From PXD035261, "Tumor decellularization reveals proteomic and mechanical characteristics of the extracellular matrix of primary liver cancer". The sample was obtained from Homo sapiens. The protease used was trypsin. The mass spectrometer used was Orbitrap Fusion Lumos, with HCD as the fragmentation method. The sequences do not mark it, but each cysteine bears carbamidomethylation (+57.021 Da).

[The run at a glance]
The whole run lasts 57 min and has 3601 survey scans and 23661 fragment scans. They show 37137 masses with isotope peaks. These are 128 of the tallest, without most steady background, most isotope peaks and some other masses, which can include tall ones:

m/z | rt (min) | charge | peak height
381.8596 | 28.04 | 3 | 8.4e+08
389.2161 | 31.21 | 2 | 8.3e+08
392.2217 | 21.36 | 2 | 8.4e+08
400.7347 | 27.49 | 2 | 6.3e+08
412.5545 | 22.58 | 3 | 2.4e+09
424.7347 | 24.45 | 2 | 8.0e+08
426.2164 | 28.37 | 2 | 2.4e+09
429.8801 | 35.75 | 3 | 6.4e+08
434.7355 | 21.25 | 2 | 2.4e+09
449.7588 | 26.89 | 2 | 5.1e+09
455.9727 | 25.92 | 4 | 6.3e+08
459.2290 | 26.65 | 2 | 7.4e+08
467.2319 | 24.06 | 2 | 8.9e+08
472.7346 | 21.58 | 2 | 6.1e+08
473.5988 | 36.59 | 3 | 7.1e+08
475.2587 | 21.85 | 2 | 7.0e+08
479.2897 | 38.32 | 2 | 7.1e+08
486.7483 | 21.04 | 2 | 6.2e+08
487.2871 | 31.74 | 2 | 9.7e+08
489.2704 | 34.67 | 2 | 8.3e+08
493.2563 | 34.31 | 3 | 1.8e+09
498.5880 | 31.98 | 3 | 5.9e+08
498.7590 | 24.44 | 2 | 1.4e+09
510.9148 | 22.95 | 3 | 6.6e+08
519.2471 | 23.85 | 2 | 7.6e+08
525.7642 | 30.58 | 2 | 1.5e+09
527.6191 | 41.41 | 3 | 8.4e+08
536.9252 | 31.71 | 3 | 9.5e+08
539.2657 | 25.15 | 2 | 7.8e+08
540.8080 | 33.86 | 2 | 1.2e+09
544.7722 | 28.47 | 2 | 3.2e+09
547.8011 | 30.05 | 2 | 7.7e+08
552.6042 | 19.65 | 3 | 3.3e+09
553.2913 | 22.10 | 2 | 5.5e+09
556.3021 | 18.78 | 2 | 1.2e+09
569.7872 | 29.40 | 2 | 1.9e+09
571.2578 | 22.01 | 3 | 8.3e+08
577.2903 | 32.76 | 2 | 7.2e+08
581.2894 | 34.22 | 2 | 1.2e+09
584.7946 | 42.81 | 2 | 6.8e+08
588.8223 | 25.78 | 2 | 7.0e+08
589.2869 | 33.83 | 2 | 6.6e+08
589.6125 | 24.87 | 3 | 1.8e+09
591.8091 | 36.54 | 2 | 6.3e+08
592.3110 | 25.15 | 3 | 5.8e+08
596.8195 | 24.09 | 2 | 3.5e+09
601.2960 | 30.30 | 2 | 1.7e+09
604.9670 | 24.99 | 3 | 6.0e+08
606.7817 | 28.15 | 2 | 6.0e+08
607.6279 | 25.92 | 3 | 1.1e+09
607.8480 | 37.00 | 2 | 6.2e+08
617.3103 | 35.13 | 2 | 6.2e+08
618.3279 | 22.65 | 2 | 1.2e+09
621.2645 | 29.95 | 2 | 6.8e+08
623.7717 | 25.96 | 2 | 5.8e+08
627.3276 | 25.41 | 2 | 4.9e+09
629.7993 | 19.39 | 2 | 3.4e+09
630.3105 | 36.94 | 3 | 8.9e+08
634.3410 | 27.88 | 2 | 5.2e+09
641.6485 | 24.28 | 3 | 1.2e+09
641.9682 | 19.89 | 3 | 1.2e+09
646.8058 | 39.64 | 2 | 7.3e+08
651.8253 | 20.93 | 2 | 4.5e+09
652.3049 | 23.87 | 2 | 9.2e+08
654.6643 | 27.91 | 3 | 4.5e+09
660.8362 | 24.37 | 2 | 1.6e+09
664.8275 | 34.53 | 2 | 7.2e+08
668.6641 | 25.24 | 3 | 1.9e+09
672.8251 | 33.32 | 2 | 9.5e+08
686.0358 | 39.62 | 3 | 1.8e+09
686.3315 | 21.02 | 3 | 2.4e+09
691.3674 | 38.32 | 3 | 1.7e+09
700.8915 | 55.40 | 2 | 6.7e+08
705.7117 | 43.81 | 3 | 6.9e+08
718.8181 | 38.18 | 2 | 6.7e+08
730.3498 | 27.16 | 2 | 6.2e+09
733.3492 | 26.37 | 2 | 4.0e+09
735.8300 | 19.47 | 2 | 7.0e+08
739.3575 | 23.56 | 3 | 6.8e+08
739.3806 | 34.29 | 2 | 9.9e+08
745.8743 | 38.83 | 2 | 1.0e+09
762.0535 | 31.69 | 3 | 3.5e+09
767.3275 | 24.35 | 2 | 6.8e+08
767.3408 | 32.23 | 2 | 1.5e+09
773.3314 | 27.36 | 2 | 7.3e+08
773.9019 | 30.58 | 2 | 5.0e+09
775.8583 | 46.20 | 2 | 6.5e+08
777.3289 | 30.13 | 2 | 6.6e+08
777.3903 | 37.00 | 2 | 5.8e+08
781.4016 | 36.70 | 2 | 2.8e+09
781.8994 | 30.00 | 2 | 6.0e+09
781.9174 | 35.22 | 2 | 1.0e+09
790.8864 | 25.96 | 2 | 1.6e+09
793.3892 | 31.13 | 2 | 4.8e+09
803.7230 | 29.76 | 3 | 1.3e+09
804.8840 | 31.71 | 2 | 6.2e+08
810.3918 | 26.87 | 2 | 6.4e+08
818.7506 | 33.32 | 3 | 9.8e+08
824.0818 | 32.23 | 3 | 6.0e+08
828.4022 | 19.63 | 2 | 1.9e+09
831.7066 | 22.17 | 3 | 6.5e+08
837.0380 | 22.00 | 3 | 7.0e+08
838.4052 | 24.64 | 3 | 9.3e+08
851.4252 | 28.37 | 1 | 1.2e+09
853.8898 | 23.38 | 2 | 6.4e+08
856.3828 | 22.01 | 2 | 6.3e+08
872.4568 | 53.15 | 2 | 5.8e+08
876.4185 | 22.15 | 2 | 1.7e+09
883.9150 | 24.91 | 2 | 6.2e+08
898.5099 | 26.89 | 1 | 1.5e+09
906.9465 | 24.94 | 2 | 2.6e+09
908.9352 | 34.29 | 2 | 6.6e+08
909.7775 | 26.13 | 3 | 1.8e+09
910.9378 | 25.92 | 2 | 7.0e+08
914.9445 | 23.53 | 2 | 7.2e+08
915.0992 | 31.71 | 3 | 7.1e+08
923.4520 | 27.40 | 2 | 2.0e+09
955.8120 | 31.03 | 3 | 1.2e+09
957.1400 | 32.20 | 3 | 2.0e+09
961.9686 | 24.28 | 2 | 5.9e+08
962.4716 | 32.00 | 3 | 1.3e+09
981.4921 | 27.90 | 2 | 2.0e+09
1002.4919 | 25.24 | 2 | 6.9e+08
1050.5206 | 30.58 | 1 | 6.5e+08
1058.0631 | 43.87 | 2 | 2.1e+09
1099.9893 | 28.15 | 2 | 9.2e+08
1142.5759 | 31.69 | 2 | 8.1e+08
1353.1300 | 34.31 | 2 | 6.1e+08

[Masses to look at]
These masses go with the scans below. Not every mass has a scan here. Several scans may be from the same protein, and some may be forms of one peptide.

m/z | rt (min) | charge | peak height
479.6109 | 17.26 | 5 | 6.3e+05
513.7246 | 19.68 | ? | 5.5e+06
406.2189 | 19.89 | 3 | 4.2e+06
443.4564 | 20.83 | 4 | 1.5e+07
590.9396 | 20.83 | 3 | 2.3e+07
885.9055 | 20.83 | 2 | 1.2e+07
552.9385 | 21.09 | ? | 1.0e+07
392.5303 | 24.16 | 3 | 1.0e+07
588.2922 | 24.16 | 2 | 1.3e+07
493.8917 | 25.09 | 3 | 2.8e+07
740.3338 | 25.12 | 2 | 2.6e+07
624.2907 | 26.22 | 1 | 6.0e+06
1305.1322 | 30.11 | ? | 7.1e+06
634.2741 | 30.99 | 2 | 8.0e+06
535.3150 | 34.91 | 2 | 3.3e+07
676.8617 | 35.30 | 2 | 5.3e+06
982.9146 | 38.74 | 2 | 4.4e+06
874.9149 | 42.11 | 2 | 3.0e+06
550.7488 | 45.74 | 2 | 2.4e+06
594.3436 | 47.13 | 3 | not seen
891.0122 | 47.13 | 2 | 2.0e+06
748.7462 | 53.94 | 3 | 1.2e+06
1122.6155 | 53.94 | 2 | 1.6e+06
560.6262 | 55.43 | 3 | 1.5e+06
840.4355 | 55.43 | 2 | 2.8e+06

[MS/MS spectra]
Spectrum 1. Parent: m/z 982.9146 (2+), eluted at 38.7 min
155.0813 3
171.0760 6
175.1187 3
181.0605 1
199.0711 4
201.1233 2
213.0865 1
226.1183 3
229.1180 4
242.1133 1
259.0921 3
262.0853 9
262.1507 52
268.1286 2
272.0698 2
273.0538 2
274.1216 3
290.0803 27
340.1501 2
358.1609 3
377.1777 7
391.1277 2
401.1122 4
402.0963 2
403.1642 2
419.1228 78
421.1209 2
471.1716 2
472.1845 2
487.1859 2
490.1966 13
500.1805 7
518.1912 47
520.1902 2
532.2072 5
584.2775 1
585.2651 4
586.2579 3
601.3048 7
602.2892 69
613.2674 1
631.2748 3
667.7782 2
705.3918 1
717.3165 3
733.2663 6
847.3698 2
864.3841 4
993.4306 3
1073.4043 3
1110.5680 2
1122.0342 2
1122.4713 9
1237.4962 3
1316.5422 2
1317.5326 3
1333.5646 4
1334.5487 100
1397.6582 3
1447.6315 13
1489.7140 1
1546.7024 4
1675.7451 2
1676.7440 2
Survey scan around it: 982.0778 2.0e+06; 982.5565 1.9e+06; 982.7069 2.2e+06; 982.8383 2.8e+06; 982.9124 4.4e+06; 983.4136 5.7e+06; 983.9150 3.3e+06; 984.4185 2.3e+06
What each peak is:
| m/z | ion |
|---|---|
| 175.1187 | y1 |
| 262.1507 | y2 |
| 377.1777 | y3 |
| 602.2892 | y5 |
| 717.3165 | y6 |
| 864.3841 | y7 |
| 993.4306 | y8 |
| 1122.4713 | y9 |
| 1237.4962 | y10 |
| 1334.5487 | y11 |
| 667.7782 | y11²⁺ |
| 1447.6315 | y12 |
| 1546.7024 | y13 |
| 1675.7451 | y14 |
| 290.0803 | b2 |
| 419.1228 | b3 |
| 518.1912 | b4 |
| 631.2748 | b5 |
| 584.2775 | y5-H2O |
| 585.2651 | y5-NH3 |
| 1316.5422 | y11-H2O |
| 1317.5326 | y11-NH3 |
| 272.0698 | b2-H2O |
| 401.1122 | b3-H2O |
| 500.1805 | b4-H2O |
| 613.2674 | b5-H2O |
| 262.0853 | a2 |
| 391.1277 | a3 |
| 490.1966 | a4 |
| 201.1233 | EV-CO internal |
| 213.0865 | PD internal |
| 226.1183 | PQ internal |
| 229.1180 | EV internal |
| 259.0921 | EE internal |
| 340.1501 | EEV-H2O internal |
| 358.1609 | EEV internal |
| 471.1716 | PDEE internal |
| 733.2663 | PDEEFD internal |
| 1676.7440 | y14 M+1 |
Top candidate: CEEVIPDEEFDPQN[Deamidated]SR
Conf.: 99%
Source protein: Latent-transforming growth factor beta-binding protein 2 (LTBP2, Q14767)

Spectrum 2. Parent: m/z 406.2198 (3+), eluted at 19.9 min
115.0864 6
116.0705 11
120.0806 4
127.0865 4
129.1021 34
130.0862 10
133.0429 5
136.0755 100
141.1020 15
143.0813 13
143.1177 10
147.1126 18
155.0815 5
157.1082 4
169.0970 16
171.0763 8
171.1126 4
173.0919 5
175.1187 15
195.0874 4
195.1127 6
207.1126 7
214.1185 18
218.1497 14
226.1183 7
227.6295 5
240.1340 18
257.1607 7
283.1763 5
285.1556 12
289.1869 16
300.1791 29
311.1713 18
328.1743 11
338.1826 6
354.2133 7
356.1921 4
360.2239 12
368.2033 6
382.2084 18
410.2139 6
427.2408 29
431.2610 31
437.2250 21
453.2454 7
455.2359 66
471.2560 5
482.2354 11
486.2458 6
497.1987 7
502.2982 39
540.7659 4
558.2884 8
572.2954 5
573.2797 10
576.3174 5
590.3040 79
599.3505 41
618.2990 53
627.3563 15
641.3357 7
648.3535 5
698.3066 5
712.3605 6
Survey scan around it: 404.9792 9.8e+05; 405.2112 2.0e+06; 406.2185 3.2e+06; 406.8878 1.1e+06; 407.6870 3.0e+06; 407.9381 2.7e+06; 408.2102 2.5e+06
What each peak is:
| m/z | ion |
|---|---|
| 147.1126 | y1 |
| 218.1497 | y2 |
| 289.1869 | y3 |
| 360.2239 | y4 |
| 431.2610 | y5 |
| 502.2982 | y6 |
| 599.3505 | y7 |
| 300.1791 | y7²⁺ |
| 368.2033 | b4 |
| 455.2359 | b5 |
| 618.2990 | b6 |
| 129.1021 | y1-H2O |
| 130.0862 | y1-NH3 |
| 437.2250 | b5-H2O |
| 427.2408 | a5 |
| 590.3040 | a6 |
| 115.0864 | AA-CO internal |
| 127.0865 | PG-CO internal |
| 141.1020 | PA-CO internal |
| 143.0813 | AA internal |
| 155.0815 | PG internal |
| 169.0970 | PA internal |
| 214.1185 | AAA internal |
| 240.1340 | PAA internal |
| 285.1556 | AAAA internal |
| 311.1713 | PAAA internal |
| 382.2084 | PAAAA internal |
| 453.2454 | PAAAAA internal |
| 136.0755 | immonium Y |
Top candidate: RPGGSYPAAAAAK
Conf.: 99%
Source protein: Latent-transforming growth factor beta-binding protein 2 (LTBP2, Q14767)

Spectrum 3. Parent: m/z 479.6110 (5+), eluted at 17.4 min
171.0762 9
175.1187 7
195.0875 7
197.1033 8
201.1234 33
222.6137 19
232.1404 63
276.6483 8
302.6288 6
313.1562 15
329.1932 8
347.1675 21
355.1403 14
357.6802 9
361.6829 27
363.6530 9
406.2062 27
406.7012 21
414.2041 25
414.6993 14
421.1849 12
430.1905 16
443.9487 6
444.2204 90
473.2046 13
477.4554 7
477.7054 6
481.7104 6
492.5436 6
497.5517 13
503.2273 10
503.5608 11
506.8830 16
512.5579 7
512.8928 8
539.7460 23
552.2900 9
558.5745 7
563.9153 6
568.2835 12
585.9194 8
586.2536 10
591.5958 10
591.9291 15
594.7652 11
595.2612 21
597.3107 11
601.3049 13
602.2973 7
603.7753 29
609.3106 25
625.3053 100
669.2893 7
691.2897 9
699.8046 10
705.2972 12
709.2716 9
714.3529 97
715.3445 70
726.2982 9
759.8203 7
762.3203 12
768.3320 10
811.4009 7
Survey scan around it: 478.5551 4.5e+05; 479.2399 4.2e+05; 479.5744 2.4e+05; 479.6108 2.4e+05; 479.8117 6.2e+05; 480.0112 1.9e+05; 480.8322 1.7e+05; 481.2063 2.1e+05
What each peak is:
| m/z | ion |
|---|---|
| 175.1187 | y1 |
| 232.1404 | y2 |
| 347.1675 | y3 |
| 444.2204 | y4 |
| 222.6137 | y4²⁺ |
| 302.6288 | y5²⁺ |
| 705.2972 | y6 |
| 762.3203 | y7 |
| 430.1905 | y8²⁺ |
| 595.2612 | y15³⁺ |
| 691.2897 | y17³⁺ |
| 726.2982 | b6 |
| 363.6530 | b6²⁺ |
| 699.8046 | b11²⁺ |
| 768.3320 | b12²⁺ |
| 512.5579 | b12³⁺ |
| 563.9153 | b14³⁺ |
| 421.1849 | y8-H2O²⁺ |
| 709.2716 | b6-NH3 |
| 355.1403 | b6-NH3²⁺ |
| 759.8203 | b12-NH3²⁺ |
| 512.8928 | b12³⁺ M+1 |
Top candidate: KGHCQDINECRHPGTCPDGR
Conf.: 99%
Source protein: Latent-transforming growth factor beta-binding protein 2 (LTBP2, Q14767)

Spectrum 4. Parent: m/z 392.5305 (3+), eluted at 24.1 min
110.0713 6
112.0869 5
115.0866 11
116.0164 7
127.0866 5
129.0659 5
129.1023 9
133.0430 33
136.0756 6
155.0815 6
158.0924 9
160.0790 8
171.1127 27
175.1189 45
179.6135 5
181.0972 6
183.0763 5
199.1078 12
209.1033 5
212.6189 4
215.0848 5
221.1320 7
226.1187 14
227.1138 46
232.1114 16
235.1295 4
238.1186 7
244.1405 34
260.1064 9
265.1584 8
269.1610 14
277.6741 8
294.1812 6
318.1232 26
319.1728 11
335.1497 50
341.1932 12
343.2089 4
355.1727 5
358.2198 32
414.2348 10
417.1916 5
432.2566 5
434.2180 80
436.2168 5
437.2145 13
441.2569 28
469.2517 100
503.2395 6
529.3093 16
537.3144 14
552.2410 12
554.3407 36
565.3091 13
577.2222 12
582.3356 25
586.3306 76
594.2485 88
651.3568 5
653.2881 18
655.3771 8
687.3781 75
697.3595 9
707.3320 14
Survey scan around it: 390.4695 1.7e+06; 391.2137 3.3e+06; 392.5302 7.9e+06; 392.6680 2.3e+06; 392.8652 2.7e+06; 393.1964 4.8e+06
What each peak is:
| m/z | ion |
|---|---|
| 175.1189 | y1 |
| 335.1497 | y2 |
| 434.2180 | y3 |
| 594.2485 | y4 |
| 707.3320 | y5 |
| 244.1405 | b2 |
| 341.1932 | b3 |
| 469.2517 | b4 |
| 235.1295 | b4²⁺ |
| 582.3356 | b5 |
| 158.0924 | y1-NH3 |
| 318.1232 | y2-NH3 |
| 417.1916 | y3-NH3 |
| 577.2222 | y4-NH3 |
| 227.1138 | b2-NH3 |
| 565.3091 | b5-NH3 |
| 441.2569 | a4 |
| 554.3407 | a5 |
| 226.1187 | PQ internal |
| 232.1114 | CV-CO internal |
| 260.1064 | CV internal |
| 112.0869 | immonium R-NH3 |
| 133.0430 | immonium C(cam) |
Top candidate: SRPQLCVCR
Conf.: 99%
Source protein: Latent-transforming growth factor beta-binding protein 2 (LTBP2, Q14767)

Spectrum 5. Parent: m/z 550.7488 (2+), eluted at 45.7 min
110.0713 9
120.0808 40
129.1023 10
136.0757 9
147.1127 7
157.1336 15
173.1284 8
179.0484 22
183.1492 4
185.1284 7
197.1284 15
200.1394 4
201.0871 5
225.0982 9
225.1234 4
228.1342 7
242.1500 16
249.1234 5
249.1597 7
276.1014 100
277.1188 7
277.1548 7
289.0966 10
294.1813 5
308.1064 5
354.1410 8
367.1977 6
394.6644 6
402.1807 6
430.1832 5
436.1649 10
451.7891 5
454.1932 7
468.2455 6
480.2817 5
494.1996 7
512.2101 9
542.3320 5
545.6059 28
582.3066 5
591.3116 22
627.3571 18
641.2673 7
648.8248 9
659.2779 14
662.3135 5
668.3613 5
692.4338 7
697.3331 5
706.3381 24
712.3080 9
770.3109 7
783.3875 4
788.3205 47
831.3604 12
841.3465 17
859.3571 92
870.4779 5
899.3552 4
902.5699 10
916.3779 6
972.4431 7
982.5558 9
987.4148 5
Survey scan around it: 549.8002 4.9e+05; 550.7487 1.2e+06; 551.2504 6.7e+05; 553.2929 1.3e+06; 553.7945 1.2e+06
What each peak is:
| m/z | ion |
|---|---|
| 179.0484 | y1 |
| 276.1014 | y2 |
| 987.4148 | y7 |
| 277.1548 | b2 |
| 712.3080 | b5 |
| 249.1597 | a2 |
| 402.1807 | CQI internal |
| 436.1649 | FCQ internal |
| 120.0808 | immonium F |
| 136.0757 | immonium Y |
Top candidate: IYFCQIPC
Conf.: 98%
Source protein: Latent-transforming growth factor beta-binding protein 2 (LTBP2, Q14767)

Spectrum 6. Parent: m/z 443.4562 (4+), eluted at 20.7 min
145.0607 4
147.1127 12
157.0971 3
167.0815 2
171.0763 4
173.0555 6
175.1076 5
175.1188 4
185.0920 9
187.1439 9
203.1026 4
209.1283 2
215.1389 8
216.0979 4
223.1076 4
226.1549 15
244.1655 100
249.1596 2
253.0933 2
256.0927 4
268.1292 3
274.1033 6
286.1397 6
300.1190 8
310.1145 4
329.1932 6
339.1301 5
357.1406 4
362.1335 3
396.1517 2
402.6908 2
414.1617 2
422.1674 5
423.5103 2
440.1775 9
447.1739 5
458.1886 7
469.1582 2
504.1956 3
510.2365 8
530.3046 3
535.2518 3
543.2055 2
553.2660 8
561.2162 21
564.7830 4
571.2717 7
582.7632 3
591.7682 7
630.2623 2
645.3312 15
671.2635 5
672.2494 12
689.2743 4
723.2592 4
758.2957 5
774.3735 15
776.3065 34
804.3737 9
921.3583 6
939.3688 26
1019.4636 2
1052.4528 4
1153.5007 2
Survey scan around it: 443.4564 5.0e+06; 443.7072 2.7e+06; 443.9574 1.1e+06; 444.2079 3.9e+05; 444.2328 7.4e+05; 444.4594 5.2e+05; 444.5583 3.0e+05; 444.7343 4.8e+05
What each peak is:
| m/z | ion |
|---|---|
| 147.1127 | y1 |
| 244.1655 | y2 |
| 804.3737 | y8 |
| 402.6908 | y8²⁺ |
| 1019.4636 | y10 |
| 510.2365 | y10²⁺ |
| 591.7682 | y11²⁺ |
| 173.0555 | b2 |
| 274.1033 | b3 |
| 226.1549 | y2-H2O |
| 582.7632 | y11-H2O²⁺ |
| 256.0927 | b3-H2O |
| 357.1406 | b4-H2O |
| 458.1886 | b5-H2O |
| 571.2717 | b6-H2O |
| 145.0607 | a2 |
| 310.1145 | GHD internal |
| 447.1739 | HGHD internal |
Top candidate: GDTTTLYSQGGHGHDPK
Conf.: 99%
Source protein: Latent-transforming growth factor beta-binding protein 2 (LTBP2, Q14767)

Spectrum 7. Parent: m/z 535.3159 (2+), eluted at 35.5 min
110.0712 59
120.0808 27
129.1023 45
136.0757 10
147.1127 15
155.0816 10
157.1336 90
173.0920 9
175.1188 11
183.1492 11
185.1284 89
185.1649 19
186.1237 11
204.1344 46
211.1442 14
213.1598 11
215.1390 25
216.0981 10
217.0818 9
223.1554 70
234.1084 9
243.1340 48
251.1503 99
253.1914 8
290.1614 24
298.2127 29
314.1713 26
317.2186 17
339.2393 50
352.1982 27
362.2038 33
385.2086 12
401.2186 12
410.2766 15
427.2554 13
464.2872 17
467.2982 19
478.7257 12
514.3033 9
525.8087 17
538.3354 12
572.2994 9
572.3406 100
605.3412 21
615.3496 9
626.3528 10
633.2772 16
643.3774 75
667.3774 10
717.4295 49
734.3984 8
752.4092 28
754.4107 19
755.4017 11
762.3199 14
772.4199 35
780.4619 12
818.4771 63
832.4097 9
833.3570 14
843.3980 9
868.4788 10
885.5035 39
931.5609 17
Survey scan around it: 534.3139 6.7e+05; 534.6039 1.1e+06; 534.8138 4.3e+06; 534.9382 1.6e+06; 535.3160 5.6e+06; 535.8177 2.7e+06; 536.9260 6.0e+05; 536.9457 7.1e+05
What each peak is:
| m/z | ion |
|---|---|
| 234.1084 | y2 |
| 362.2038 | y3 |
| 572.3406 | y5 |
| 643.3774 | y6 |
| 772.4199 | y7 |
| 885.5035 | y8 |
| 185.1284 | b2 |
| 298.2127 | b3 |
| 427.2554 | b4 |
| 216.0981 | y2-H2O |
| 217.0818 | y2-NH3 |
| 626.3528 | y6-NH3 |
| 754.4107 | y7-H2O |
| 868.4788 | y8-NH3 |
| 157.1336 | a2 |
| 314.1713 | LEA internal |
| 339.2393 | PLK internal |
| 410.2766 | APLK internal |
| 467.2982 | PLKQ internal |
Top candidate: ALLEAPLKQS
Conf.: 99%
Source protein: Latent-transforming growth factor beta-binding protein 2 (LTBP2, Q14767)

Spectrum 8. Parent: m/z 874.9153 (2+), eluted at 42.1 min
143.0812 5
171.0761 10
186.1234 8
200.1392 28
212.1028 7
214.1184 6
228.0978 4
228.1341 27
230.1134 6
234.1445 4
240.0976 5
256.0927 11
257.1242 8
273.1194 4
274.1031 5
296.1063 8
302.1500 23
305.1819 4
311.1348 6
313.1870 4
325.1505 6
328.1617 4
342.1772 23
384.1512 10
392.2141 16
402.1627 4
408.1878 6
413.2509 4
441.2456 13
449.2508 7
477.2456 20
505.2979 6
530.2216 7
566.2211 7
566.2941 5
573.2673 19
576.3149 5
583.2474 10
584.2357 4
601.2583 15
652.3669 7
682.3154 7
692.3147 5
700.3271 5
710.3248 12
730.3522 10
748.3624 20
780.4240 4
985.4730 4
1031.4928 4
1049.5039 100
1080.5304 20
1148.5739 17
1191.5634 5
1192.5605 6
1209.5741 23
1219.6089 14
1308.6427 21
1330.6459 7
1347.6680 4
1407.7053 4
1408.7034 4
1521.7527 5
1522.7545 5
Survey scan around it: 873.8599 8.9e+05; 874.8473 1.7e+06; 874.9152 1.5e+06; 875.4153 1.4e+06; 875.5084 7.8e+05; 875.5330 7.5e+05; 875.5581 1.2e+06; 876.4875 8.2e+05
What each peak is:
| m/z | ion |
|---|---|
| 302.1500 | y2 |
| 573.2673 | y5 |
| 710.3248 | y6 |
| 1049.5039 | y9 |
| 1148.5739 | y10 |
| 1219.6089 | y11 |
| 1347.6680 | y12 |
| 274.1031 | b3 |
| 402.1627 | b4 |
| 530.2216 | b5 |
| 601.2583 | b6 |
| 700.3271 | b7 |
| 692.3147 | y6-H2O |
| 1031.4928 | y9-H2O |
| 1330.6459 | y12-NH3 |
| 256.0927 | b3-H2O |
| 384.1512 | b4-H2O |
| 583.2474 | b6-H2O |
| 584.2357 | b6-NH3 |
| 682.3154 | b7-H2O |
| 212.1028 | TQ-H2O internal |
| 230.1134 | TQ internal |
| 257.1242 | QQ internal |
| 328.1617 | QQA internal |
| 477.2456 | PLEH internal |
Top candidate: DGTQQAVPLEHPSSPW
Conf.: 99%
Source protein: Latent-transforming growth factor beta-binding protein 2 (LTBP2, Q14767)

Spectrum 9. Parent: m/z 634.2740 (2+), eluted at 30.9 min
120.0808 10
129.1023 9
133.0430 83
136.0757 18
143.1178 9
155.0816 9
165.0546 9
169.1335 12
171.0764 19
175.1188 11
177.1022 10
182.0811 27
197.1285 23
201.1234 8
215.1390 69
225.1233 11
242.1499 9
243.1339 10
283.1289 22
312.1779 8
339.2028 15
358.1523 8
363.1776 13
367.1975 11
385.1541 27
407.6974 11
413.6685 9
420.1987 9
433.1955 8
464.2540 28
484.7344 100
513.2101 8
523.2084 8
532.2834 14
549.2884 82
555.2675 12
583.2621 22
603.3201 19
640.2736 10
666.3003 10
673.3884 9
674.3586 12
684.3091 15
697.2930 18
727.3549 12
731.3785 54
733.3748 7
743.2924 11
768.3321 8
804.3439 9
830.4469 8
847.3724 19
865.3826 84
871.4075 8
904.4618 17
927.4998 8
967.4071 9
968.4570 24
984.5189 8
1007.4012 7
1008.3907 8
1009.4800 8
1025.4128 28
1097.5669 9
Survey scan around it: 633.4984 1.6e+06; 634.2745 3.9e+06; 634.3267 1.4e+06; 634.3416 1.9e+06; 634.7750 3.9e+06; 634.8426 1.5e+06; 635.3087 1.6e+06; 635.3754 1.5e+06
What each peak is:
| m/z | ion |
|---|---|
| 182.0811 | y1 |
| 283.1289 | y2 |
| 640.2736 | y5 |
| 697.2930 | y6 |
| 768.3321 | y7 |
| 865.3826 | y8 |
| 433.1955 | y8²⁺ |
| 1025.4128 | y9 |
| 513.2101 | y9²⁺ |
| 243.1339 | b2 |
| 847.3724 | y8-H2O |
| 1007.4012 | y9-H2O |
| 225.1233 | b2-H2O |
| 385.1541 | b3-H2O |
| 804.3439 | b8-H2O |
| 967.4071 | b9-H2O |
| 215.1390 | a2 |
| 358.1523 | HGY internal |
| 363.1776 | PAGH internal |
| 420.1987 | PAGHG internal |
| 583.2621 | PAGHGY internal |
| 133.0430 | immonium C(cam) |
| 136.0757 | immonium Y |
Top candidate: EICPAGHGYTY
Conf.: 99%
Source protein: Latent-transforming growth factor beta-binding protein 2 (LTBP2, Q14767)

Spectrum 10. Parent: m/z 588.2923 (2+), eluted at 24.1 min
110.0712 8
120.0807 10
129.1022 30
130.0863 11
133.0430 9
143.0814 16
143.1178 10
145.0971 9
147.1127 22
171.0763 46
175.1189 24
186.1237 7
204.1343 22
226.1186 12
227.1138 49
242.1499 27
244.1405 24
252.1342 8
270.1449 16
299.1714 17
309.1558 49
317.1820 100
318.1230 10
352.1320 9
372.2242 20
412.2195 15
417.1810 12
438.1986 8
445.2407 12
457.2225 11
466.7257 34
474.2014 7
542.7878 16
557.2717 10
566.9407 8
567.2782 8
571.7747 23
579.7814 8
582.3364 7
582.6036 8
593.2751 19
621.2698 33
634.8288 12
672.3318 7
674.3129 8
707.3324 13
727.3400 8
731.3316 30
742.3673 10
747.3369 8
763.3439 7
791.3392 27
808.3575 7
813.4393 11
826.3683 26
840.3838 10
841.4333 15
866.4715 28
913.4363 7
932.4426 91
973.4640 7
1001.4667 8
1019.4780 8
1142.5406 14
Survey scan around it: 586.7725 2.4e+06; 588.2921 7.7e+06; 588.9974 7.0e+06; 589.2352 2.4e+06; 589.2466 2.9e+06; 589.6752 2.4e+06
The same neutral mass as scan 4, at another charge and at about the same time. Shared peaks include that scan's b2, b5, y1 and y5.
What each peak is:
| m/z | ion |
|---|---|
| 175.1189 | y1 |
| 707.3324 | y5 |
| 932.4426 | y7 |
| 466.7257 | y7²⁺ |
| 244.1405 | b2 |
| 582.3364 | b5 |
| 742.3673 | b6 |
| 841.4333 | b7 |
| 1001.4667 | b8 |
| 318.1230 | y2-NH3 |
| 227.1138 | b2-NH3 |
| 412.2195 | b7-H2O²⁺ |
| 813.4393 | a7 |
| 973.4640 | a8 |
| 579.7814 | precursor-NH3²⁺ |
| 133.0430 | immonium C(cam) |
Top candidate: SRPQLCVCR
Conf.: 99%
Source protein: Latent-transforming growth factor beta-binding protein 2 (LTBP2, Q14767)

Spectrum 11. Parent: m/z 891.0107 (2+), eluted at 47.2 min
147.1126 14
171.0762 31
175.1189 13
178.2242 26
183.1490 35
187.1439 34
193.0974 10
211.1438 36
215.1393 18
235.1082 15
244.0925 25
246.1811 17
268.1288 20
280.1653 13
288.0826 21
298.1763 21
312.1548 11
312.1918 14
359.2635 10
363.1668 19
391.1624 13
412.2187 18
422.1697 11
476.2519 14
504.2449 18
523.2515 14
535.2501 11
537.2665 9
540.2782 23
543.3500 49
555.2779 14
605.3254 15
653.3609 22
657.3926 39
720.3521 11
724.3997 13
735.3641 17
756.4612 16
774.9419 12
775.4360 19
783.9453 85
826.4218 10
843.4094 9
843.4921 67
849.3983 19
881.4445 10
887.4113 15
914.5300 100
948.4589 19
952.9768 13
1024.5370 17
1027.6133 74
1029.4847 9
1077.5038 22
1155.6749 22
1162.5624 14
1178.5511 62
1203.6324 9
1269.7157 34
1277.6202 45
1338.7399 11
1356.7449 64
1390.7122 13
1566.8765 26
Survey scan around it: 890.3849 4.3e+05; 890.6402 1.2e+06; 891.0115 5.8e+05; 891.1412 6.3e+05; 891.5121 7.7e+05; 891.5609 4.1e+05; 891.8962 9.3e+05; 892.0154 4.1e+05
What each peak is:
| m/z | ion |
|---|---|
| 147.1126 | y1 |
| 246.1811 | y2 |
| 359.2635 | y3 |
| 543.3500 | y5 |
| 657.3926 | y6 |
| 756.4612 | y7 |
| 843.4921 | y8 |
| 914.5300 | y9 |
| 1027.6133 | y10 |
| 1155.6749 | y11 |
| 1269.7157 | y12 |
| 1356.7449 | y13 |
| 1566.8765 | y15 |
| 783.9453 | y15²⁺ |
| 215.1393 | b2 |
| 312.1918 | b3 |
| 1338.7399 | y13-H2O |
| 774.9419 | y15-H2O²⁺ |
| 775.4360 | y15-NH3²⁺ |
| 187.1439 | a2 |
| 183.1490 | LP-CO internal |
| 211.1438 | LP internal |
| 280.1653 | PLS-H2O internal |
| 298.1763 | PLS internal |
| 412.2187 | PLSN internal |
| 540.2782 | PLSNQ internal |
| 653.3609 | PLSNQL internal |
Top candidate: TLPLSNQLASVNPSLVK
Conf.: 99%
Source protein: Latent-transforming growth factor beta-binding protein 2 (LTBP2, Q14767)

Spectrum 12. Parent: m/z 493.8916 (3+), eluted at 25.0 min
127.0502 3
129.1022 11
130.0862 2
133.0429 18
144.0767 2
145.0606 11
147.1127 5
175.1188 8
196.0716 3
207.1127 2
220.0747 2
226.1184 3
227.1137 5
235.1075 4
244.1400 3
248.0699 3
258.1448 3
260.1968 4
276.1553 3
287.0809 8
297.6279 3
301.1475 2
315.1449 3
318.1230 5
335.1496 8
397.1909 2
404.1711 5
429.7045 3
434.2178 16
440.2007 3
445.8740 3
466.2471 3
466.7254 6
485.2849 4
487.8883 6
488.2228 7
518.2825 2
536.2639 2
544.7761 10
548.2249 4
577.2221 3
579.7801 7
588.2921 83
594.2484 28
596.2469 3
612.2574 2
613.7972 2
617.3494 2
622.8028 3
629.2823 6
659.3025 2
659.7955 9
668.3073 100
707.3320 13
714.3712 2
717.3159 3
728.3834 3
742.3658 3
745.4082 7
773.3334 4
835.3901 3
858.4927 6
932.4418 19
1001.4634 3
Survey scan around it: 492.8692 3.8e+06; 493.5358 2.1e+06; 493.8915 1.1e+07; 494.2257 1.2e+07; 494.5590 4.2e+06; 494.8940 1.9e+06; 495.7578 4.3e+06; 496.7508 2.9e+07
Compared with scan 10, the neutral mass is about 304.08 Da heavier. Recurring here: scan 10's y1, y5, y7 and y7²⁺. Moved by the same mass: scan 10's b2 to 548.2249 (b5 here).
What each peak is:
| m/z | ion |
|---|---|
| 175.1188 | y1 |
| 335.1496 | y2 |
| 434.2178 | y3 |
| 594.2484 | y4 |
| 297.6279 | y4²⁺ |
| 707.3320 | y5 |
| 835.3901 | y6 |
| 932.4418 | y7 |
| 466.7254 | y7²⁺ |
| 544.7761 | y8²⁺ |
| 588.2921 | y9²⁺ |
| 668.3073 | y10²⁺ |
| 445.8740 | y10³⁺ |
| 145.0606 | b2 |
| 548.2249 | b5 |
| 773.3334 | b7 |
| 318.1230 | y2-NH3 |
| 577.2221 | y4-NH3 |
| 536.2639 | y8-NH3²⁺ |
| 579.7801 | y9-NH3²⁺ |
| 659.3025 | y10-H2O²⁺ |
| 659.7955 | y10-NH3²⁺ |
| 127.0502 | b2-H2O |
| 287.0809 | b3-H2O |
| 487.8883 | precursor-H2O³⁺ |
| 220.0747 | SC-CO internal |
| 226.1184 | PQ internal |
| 244.1400 | SR internal |
| 248.0699 | SC internal |
| 404.1711 | CSR internal |
| 133.0429 | immonium C(cam) |
| 488.2228 | precursor-H2O³⁺ M+1 |
Top candidate: GSCSRPQLCVCR
Conf.: 99%
Source protein: Latent-transforming growth factor beta-binding protein 2 (LTBP2, Q14767)

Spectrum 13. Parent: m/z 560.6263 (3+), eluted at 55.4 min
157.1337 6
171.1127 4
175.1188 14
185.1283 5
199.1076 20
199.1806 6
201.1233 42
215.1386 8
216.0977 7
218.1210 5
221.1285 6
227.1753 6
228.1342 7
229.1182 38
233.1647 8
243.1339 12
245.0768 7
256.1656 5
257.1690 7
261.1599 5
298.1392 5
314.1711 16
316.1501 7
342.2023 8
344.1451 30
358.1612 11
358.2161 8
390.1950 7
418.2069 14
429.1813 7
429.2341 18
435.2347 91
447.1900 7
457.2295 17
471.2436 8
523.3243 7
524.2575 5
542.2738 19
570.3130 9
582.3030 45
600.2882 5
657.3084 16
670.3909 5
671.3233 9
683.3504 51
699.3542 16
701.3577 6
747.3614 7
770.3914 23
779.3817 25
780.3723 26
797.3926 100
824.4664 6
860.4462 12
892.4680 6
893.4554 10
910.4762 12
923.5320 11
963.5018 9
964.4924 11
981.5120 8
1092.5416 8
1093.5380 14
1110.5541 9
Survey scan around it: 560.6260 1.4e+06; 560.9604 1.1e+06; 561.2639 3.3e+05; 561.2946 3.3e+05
What each peak is:
| m/z | ion |
|---|---|
| 175.1188 | y1 |
| 435.2347 | y3 |
| 218.1210 | y3²⁺ |
| 582.3030 | y4 |
| 683.3504 | y5 |
| 797.3926 | y6 |
| 910.4762 | y7 |
| 981.5120 | y8 |
| 1110.5541 | y9 |
| 229.1182 | b2 |
| 344.1451 | b3 |
| 457.2295 | b4 |
| 570.3130 | b5 |
| 699.3542 | b6 |
| 770.3914 | b7 |
| 418.2069 | y3-NH3 |
| 779.3817 | y6-H2O |
| 780.3723 | y6-NH3 |
| 390.1950 | y6-H2O²⁺ |
| 892.4680 | y7-H2O |
| 893.4554 | y7-NH3 |
| 963.5018 | y8-H2O |
| 964.4924 | y8-NH3 |
| 1092.5416 | y9-H2O |
| 1093.5380 | y9-NH3 |
| 201.1233 | a2 |
| 316.1501 | a3 |
| 429.2341 | a4 |
| 157.1337 | AI-CO internal |
| 185.1283 | AI internal |
| 199.1806 | II-CO internal |
| 215.1386 | IE-CO internal |
| 216.0977 | NT internal |
| 227.1753 | II internal |
| 228.1342 | IN internal |
| 243.1339 | IE internal |
| 245.0768 | ED internal |
| 314.1711 | IEA internal |
| 342.2023 | DII internal |
| 358.1612 | EDI internal |
| 471.2436 | EDII internal |
Top candidate: VEDIIEAINTFPYR
Conf.: 99%
Source protein: Collagen alpha-1(XII) chain (COL12A1, Q99715)

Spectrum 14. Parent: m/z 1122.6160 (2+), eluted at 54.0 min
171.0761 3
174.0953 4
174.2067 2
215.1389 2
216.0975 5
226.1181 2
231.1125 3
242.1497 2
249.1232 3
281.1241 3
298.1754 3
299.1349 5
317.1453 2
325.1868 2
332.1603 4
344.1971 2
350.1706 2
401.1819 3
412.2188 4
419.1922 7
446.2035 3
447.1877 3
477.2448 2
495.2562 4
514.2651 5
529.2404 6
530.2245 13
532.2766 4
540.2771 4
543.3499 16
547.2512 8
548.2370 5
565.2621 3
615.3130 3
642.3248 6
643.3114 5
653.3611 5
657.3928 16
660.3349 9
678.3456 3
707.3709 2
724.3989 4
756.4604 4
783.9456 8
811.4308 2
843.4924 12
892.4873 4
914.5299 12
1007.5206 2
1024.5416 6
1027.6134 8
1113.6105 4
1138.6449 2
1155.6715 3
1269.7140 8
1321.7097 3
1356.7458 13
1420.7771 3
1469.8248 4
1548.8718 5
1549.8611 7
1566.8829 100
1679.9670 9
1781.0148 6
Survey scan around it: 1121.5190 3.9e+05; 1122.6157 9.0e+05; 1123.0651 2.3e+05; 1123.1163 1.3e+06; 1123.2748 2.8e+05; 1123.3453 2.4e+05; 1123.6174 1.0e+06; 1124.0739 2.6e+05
Relative to scan 11, the neutral mass is about 463.21 Da heavier. Shared peaks include that scan's y8, y9, y10, y11, y12, y13, y15 and y15²⁺. Shifted by that mass: scan 11's b2 to 678.3456 (b6 here).
What each peak is:
| m/z | ion |
|---|---|
| 543.3499 | y5 |
| 657.3928 | y6 |
| 756.4604 | y7 |
| 843.4924 | y8 |
| 914.5299 | y9 |
| 1027.6134 | y10 |
| 1155.6715 | y11 |
| 1269.7140 | y12 |
| 1356.7458 | y13 |
| 1469.8248 | y14 |
| 1566.8829 | y15 |
| 783.9456 | y15²⁺ |
| 1679.9670 | y16 |
| 1781.0148 | y17 |
| 216.0975 | b2 |
| 317.1453 | b3 |
| 565.2621 | b5 |
| 678.3456 | b6 |
| 1138.6449 | y11-NH3 |
| 1548.8718 | y15-H2O |
| 1549.8611 | y15-NH3 |
| 299.1349 | b3-H2O |
| 446.2035 | b4-H2O |
| 447.1877 | b4-NH3 |
| 547.2512 | b5-H2O |
| 548.2370 | b5-NH3 |
| 660.3349 | b6-H2O |
| 1113.6105 | precursor-H2O²⁺ |
| 215.1389 | TL internal |
| 231.1125 | TF-H2O internal |
| 242.1497 | QL internal |
| 249.1232 | TF internal |
| 298.1754 | PLS internal |
| 332.1603 | TFT-H2O internal |
| 350.1706 | TFT internal |
| 412.2188 | PLSN internal |
| 540.2771 | PLSNQ internal |
| 653.3611 | PLSNQL internal |
Top candidate: QSTFTLPLSNQLASVNPSLVK
Conf.: 99%
Source protein: Latent-transforming growth factor beta-binding protein 2 (LTBP2, Q14767)

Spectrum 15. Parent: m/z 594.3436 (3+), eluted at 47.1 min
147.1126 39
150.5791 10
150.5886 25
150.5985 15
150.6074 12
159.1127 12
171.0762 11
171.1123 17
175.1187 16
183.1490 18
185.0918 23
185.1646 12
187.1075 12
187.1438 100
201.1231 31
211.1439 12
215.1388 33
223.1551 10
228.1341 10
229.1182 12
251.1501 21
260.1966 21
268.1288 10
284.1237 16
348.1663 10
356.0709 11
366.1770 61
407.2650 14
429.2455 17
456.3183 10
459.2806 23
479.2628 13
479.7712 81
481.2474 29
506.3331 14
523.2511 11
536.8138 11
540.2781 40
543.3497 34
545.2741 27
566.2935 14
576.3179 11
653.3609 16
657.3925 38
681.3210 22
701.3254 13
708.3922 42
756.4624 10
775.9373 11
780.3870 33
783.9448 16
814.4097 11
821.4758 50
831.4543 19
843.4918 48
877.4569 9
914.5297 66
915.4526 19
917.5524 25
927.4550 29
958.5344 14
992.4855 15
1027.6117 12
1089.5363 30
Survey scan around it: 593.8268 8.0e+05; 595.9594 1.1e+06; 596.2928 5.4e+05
The same neutral mass as scan 11, in a different charge state and at about the same time. Recurring here: scan 11's y1, y5, y6, y7, y8, y9, y10 and y15²⁺.
What each peak is:
| m/z | ion |
|---|---|
| 147.1126 | y1 |
| 543.3497 | y5 |
| 657.3925 | y6 |
| 756.4624 | y7 |
| 843.4918 | y8 |
| 914.5297 | y9 |
| 1027.6117 | y10 |
| 783.9448 | y15²⁺ |
| 215.1388 | b2 |
| 407.2650 | b4-H2O |
| 187.1438 | a2 |
| 540.2781 | PLSNQ internal |
| 653.3609 | PLSNQL internal |
Top candidate: TLPLSNQLASVNPSLVK
Conf.: 98%
Source protein: Latent-transforming growth factor beta-binding protein 2 (LTBP2, Q14767)

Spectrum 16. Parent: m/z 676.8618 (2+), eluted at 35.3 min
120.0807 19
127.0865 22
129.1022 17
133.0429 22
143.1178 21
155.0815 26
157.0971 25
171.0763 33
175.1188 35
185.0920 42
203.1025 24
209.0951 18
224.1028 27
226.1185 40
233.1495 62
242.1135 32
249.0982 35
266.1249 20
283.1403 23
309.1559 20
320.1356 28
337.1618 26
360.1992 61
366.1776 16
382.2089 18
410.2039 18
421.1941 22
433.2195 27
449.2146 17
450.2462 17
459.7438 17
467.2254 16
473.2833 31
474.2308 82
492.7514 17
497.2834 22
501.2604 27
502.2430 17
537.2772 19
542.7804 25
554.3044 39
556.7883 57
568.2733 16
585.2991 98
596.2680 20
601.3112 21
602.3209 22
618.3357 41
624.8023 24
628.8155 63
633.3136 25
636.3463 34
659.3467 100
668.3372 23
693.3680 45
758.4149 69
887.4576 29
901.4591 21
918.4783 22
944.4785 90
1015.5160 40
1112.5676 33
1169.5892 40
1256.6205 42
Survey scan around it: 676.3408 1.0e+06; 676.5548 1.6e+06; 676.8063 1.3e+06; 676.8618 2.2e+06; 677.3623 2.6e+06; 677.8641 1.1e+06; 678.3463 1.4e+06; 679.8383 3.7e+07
What each peak is:
| m/z | ion |
|---|---|
| 233.1495 | y2 |
| 266.1249 | b2 |
| 337.1618 | b3 |
| 450.2462 | b4 |
| 537.2772 | b5 |
| 636.3463 | b6 |
| 693.3680 | b7 |
| 918.4783 | b9 |
| 459.7438 | b9²⁺ |
| 249.0982 | b2-NH3 |
| 320.1356 | b3-NH3 |
| 433.2195 | b4-NH3 |
| 618.3357 | b6-H2O |
| 901.4591 | b9-NH3 |
| 501.2604 | b10-H2O²⁺ |
| 283.1403 | GPQ internal |
| 382.2089 | VGPQ internal |
Top candidate: QHALSVGPQTTTL
Conf.: 99%
Source protein: Collagen alpha-1(XII) chain (COL12A1, Q99715)

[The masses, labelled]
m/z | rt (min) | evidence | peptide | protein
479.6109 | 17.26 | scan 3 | KGHCQDINECRHPGTCPDGR | LTBP2
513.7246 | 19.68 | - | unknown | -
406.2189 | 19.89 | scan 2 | RPGGSYPAAAAAK | LTBP2
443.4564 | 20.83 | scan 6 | GDTTTLYSQGGHGHDPK | LTBP2
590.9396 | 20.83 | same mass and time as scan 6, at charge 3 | GDTTTLYSQGGHGHDPK | LTBP2
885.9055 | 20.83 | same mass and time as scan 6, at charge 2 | GDTTTLYSQGGHGHDPK | LTBP2
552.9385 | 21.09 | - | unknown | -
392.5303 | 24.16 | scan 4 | SRPQLCVCR | LTBP2
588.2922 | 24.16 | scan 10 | SRPQLCVCR | LTBP2
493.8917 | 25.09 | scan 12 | GSCSRPQLCVCR | LTBP2
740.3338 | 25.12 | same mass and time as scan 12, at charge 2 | GSCSRPQLCVCR | LTBP2
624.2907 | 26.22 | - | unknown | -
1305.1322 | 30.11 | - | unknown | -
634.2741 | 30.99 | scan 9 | EICPAGHGYTY | LTBP2
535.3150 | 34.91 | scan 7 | ALLEAPLKQS | LTBP2
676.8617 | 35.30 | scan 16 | QHALSVGPQTTTL | COL12A1
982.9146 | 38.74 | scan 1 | CEEVIPDEEFDPQN[Deamidated]SR | LTBP2
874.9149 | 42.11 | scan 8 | DGTQQAVPLEHPSSPW | LTBP2
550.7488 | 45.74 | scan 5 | IYFCQIPC | LTBP2
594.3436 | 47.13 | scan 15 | TLPLSNQLASVNPSLVK | LTBP2
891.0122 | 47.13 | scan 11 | TLPLSNQLASVNPSLVK | LTBP2
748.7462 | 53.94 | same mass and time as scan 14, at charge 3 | QSTFTLPLSNQLASVNPSLVK | LTBP2
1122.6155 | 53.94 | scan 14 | QSTFTLPLSNQLASVNPSLVK | LTBP2
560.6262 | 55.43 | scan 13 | VEDIIEAINTFPYR | COL12A1
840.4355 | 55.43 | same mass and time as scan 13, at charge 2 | VEDIIEAINTFPYR | COL12A1

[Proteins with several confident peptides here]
- Scans 1, 2, 3, 4, 5, 6, 7, 8, 9, 10, 11, 12, 14 and 15: 12 peptides of Latent-transforming growth factor beta-binding protein 2 (LTBP2, Q14767). These scans cover residues 55-67, 199-210, 218-233, 325-340, 376-392, 397-404, 447-475, 722-732 and 965-984 of its 1821 residues.
- Scans 13 and 16: 2 peptides of Collagen alpha-1(XII) chain (COL12A1, Q99715). These scans cover residues 377-389 and 500-513 of its 3063 residues.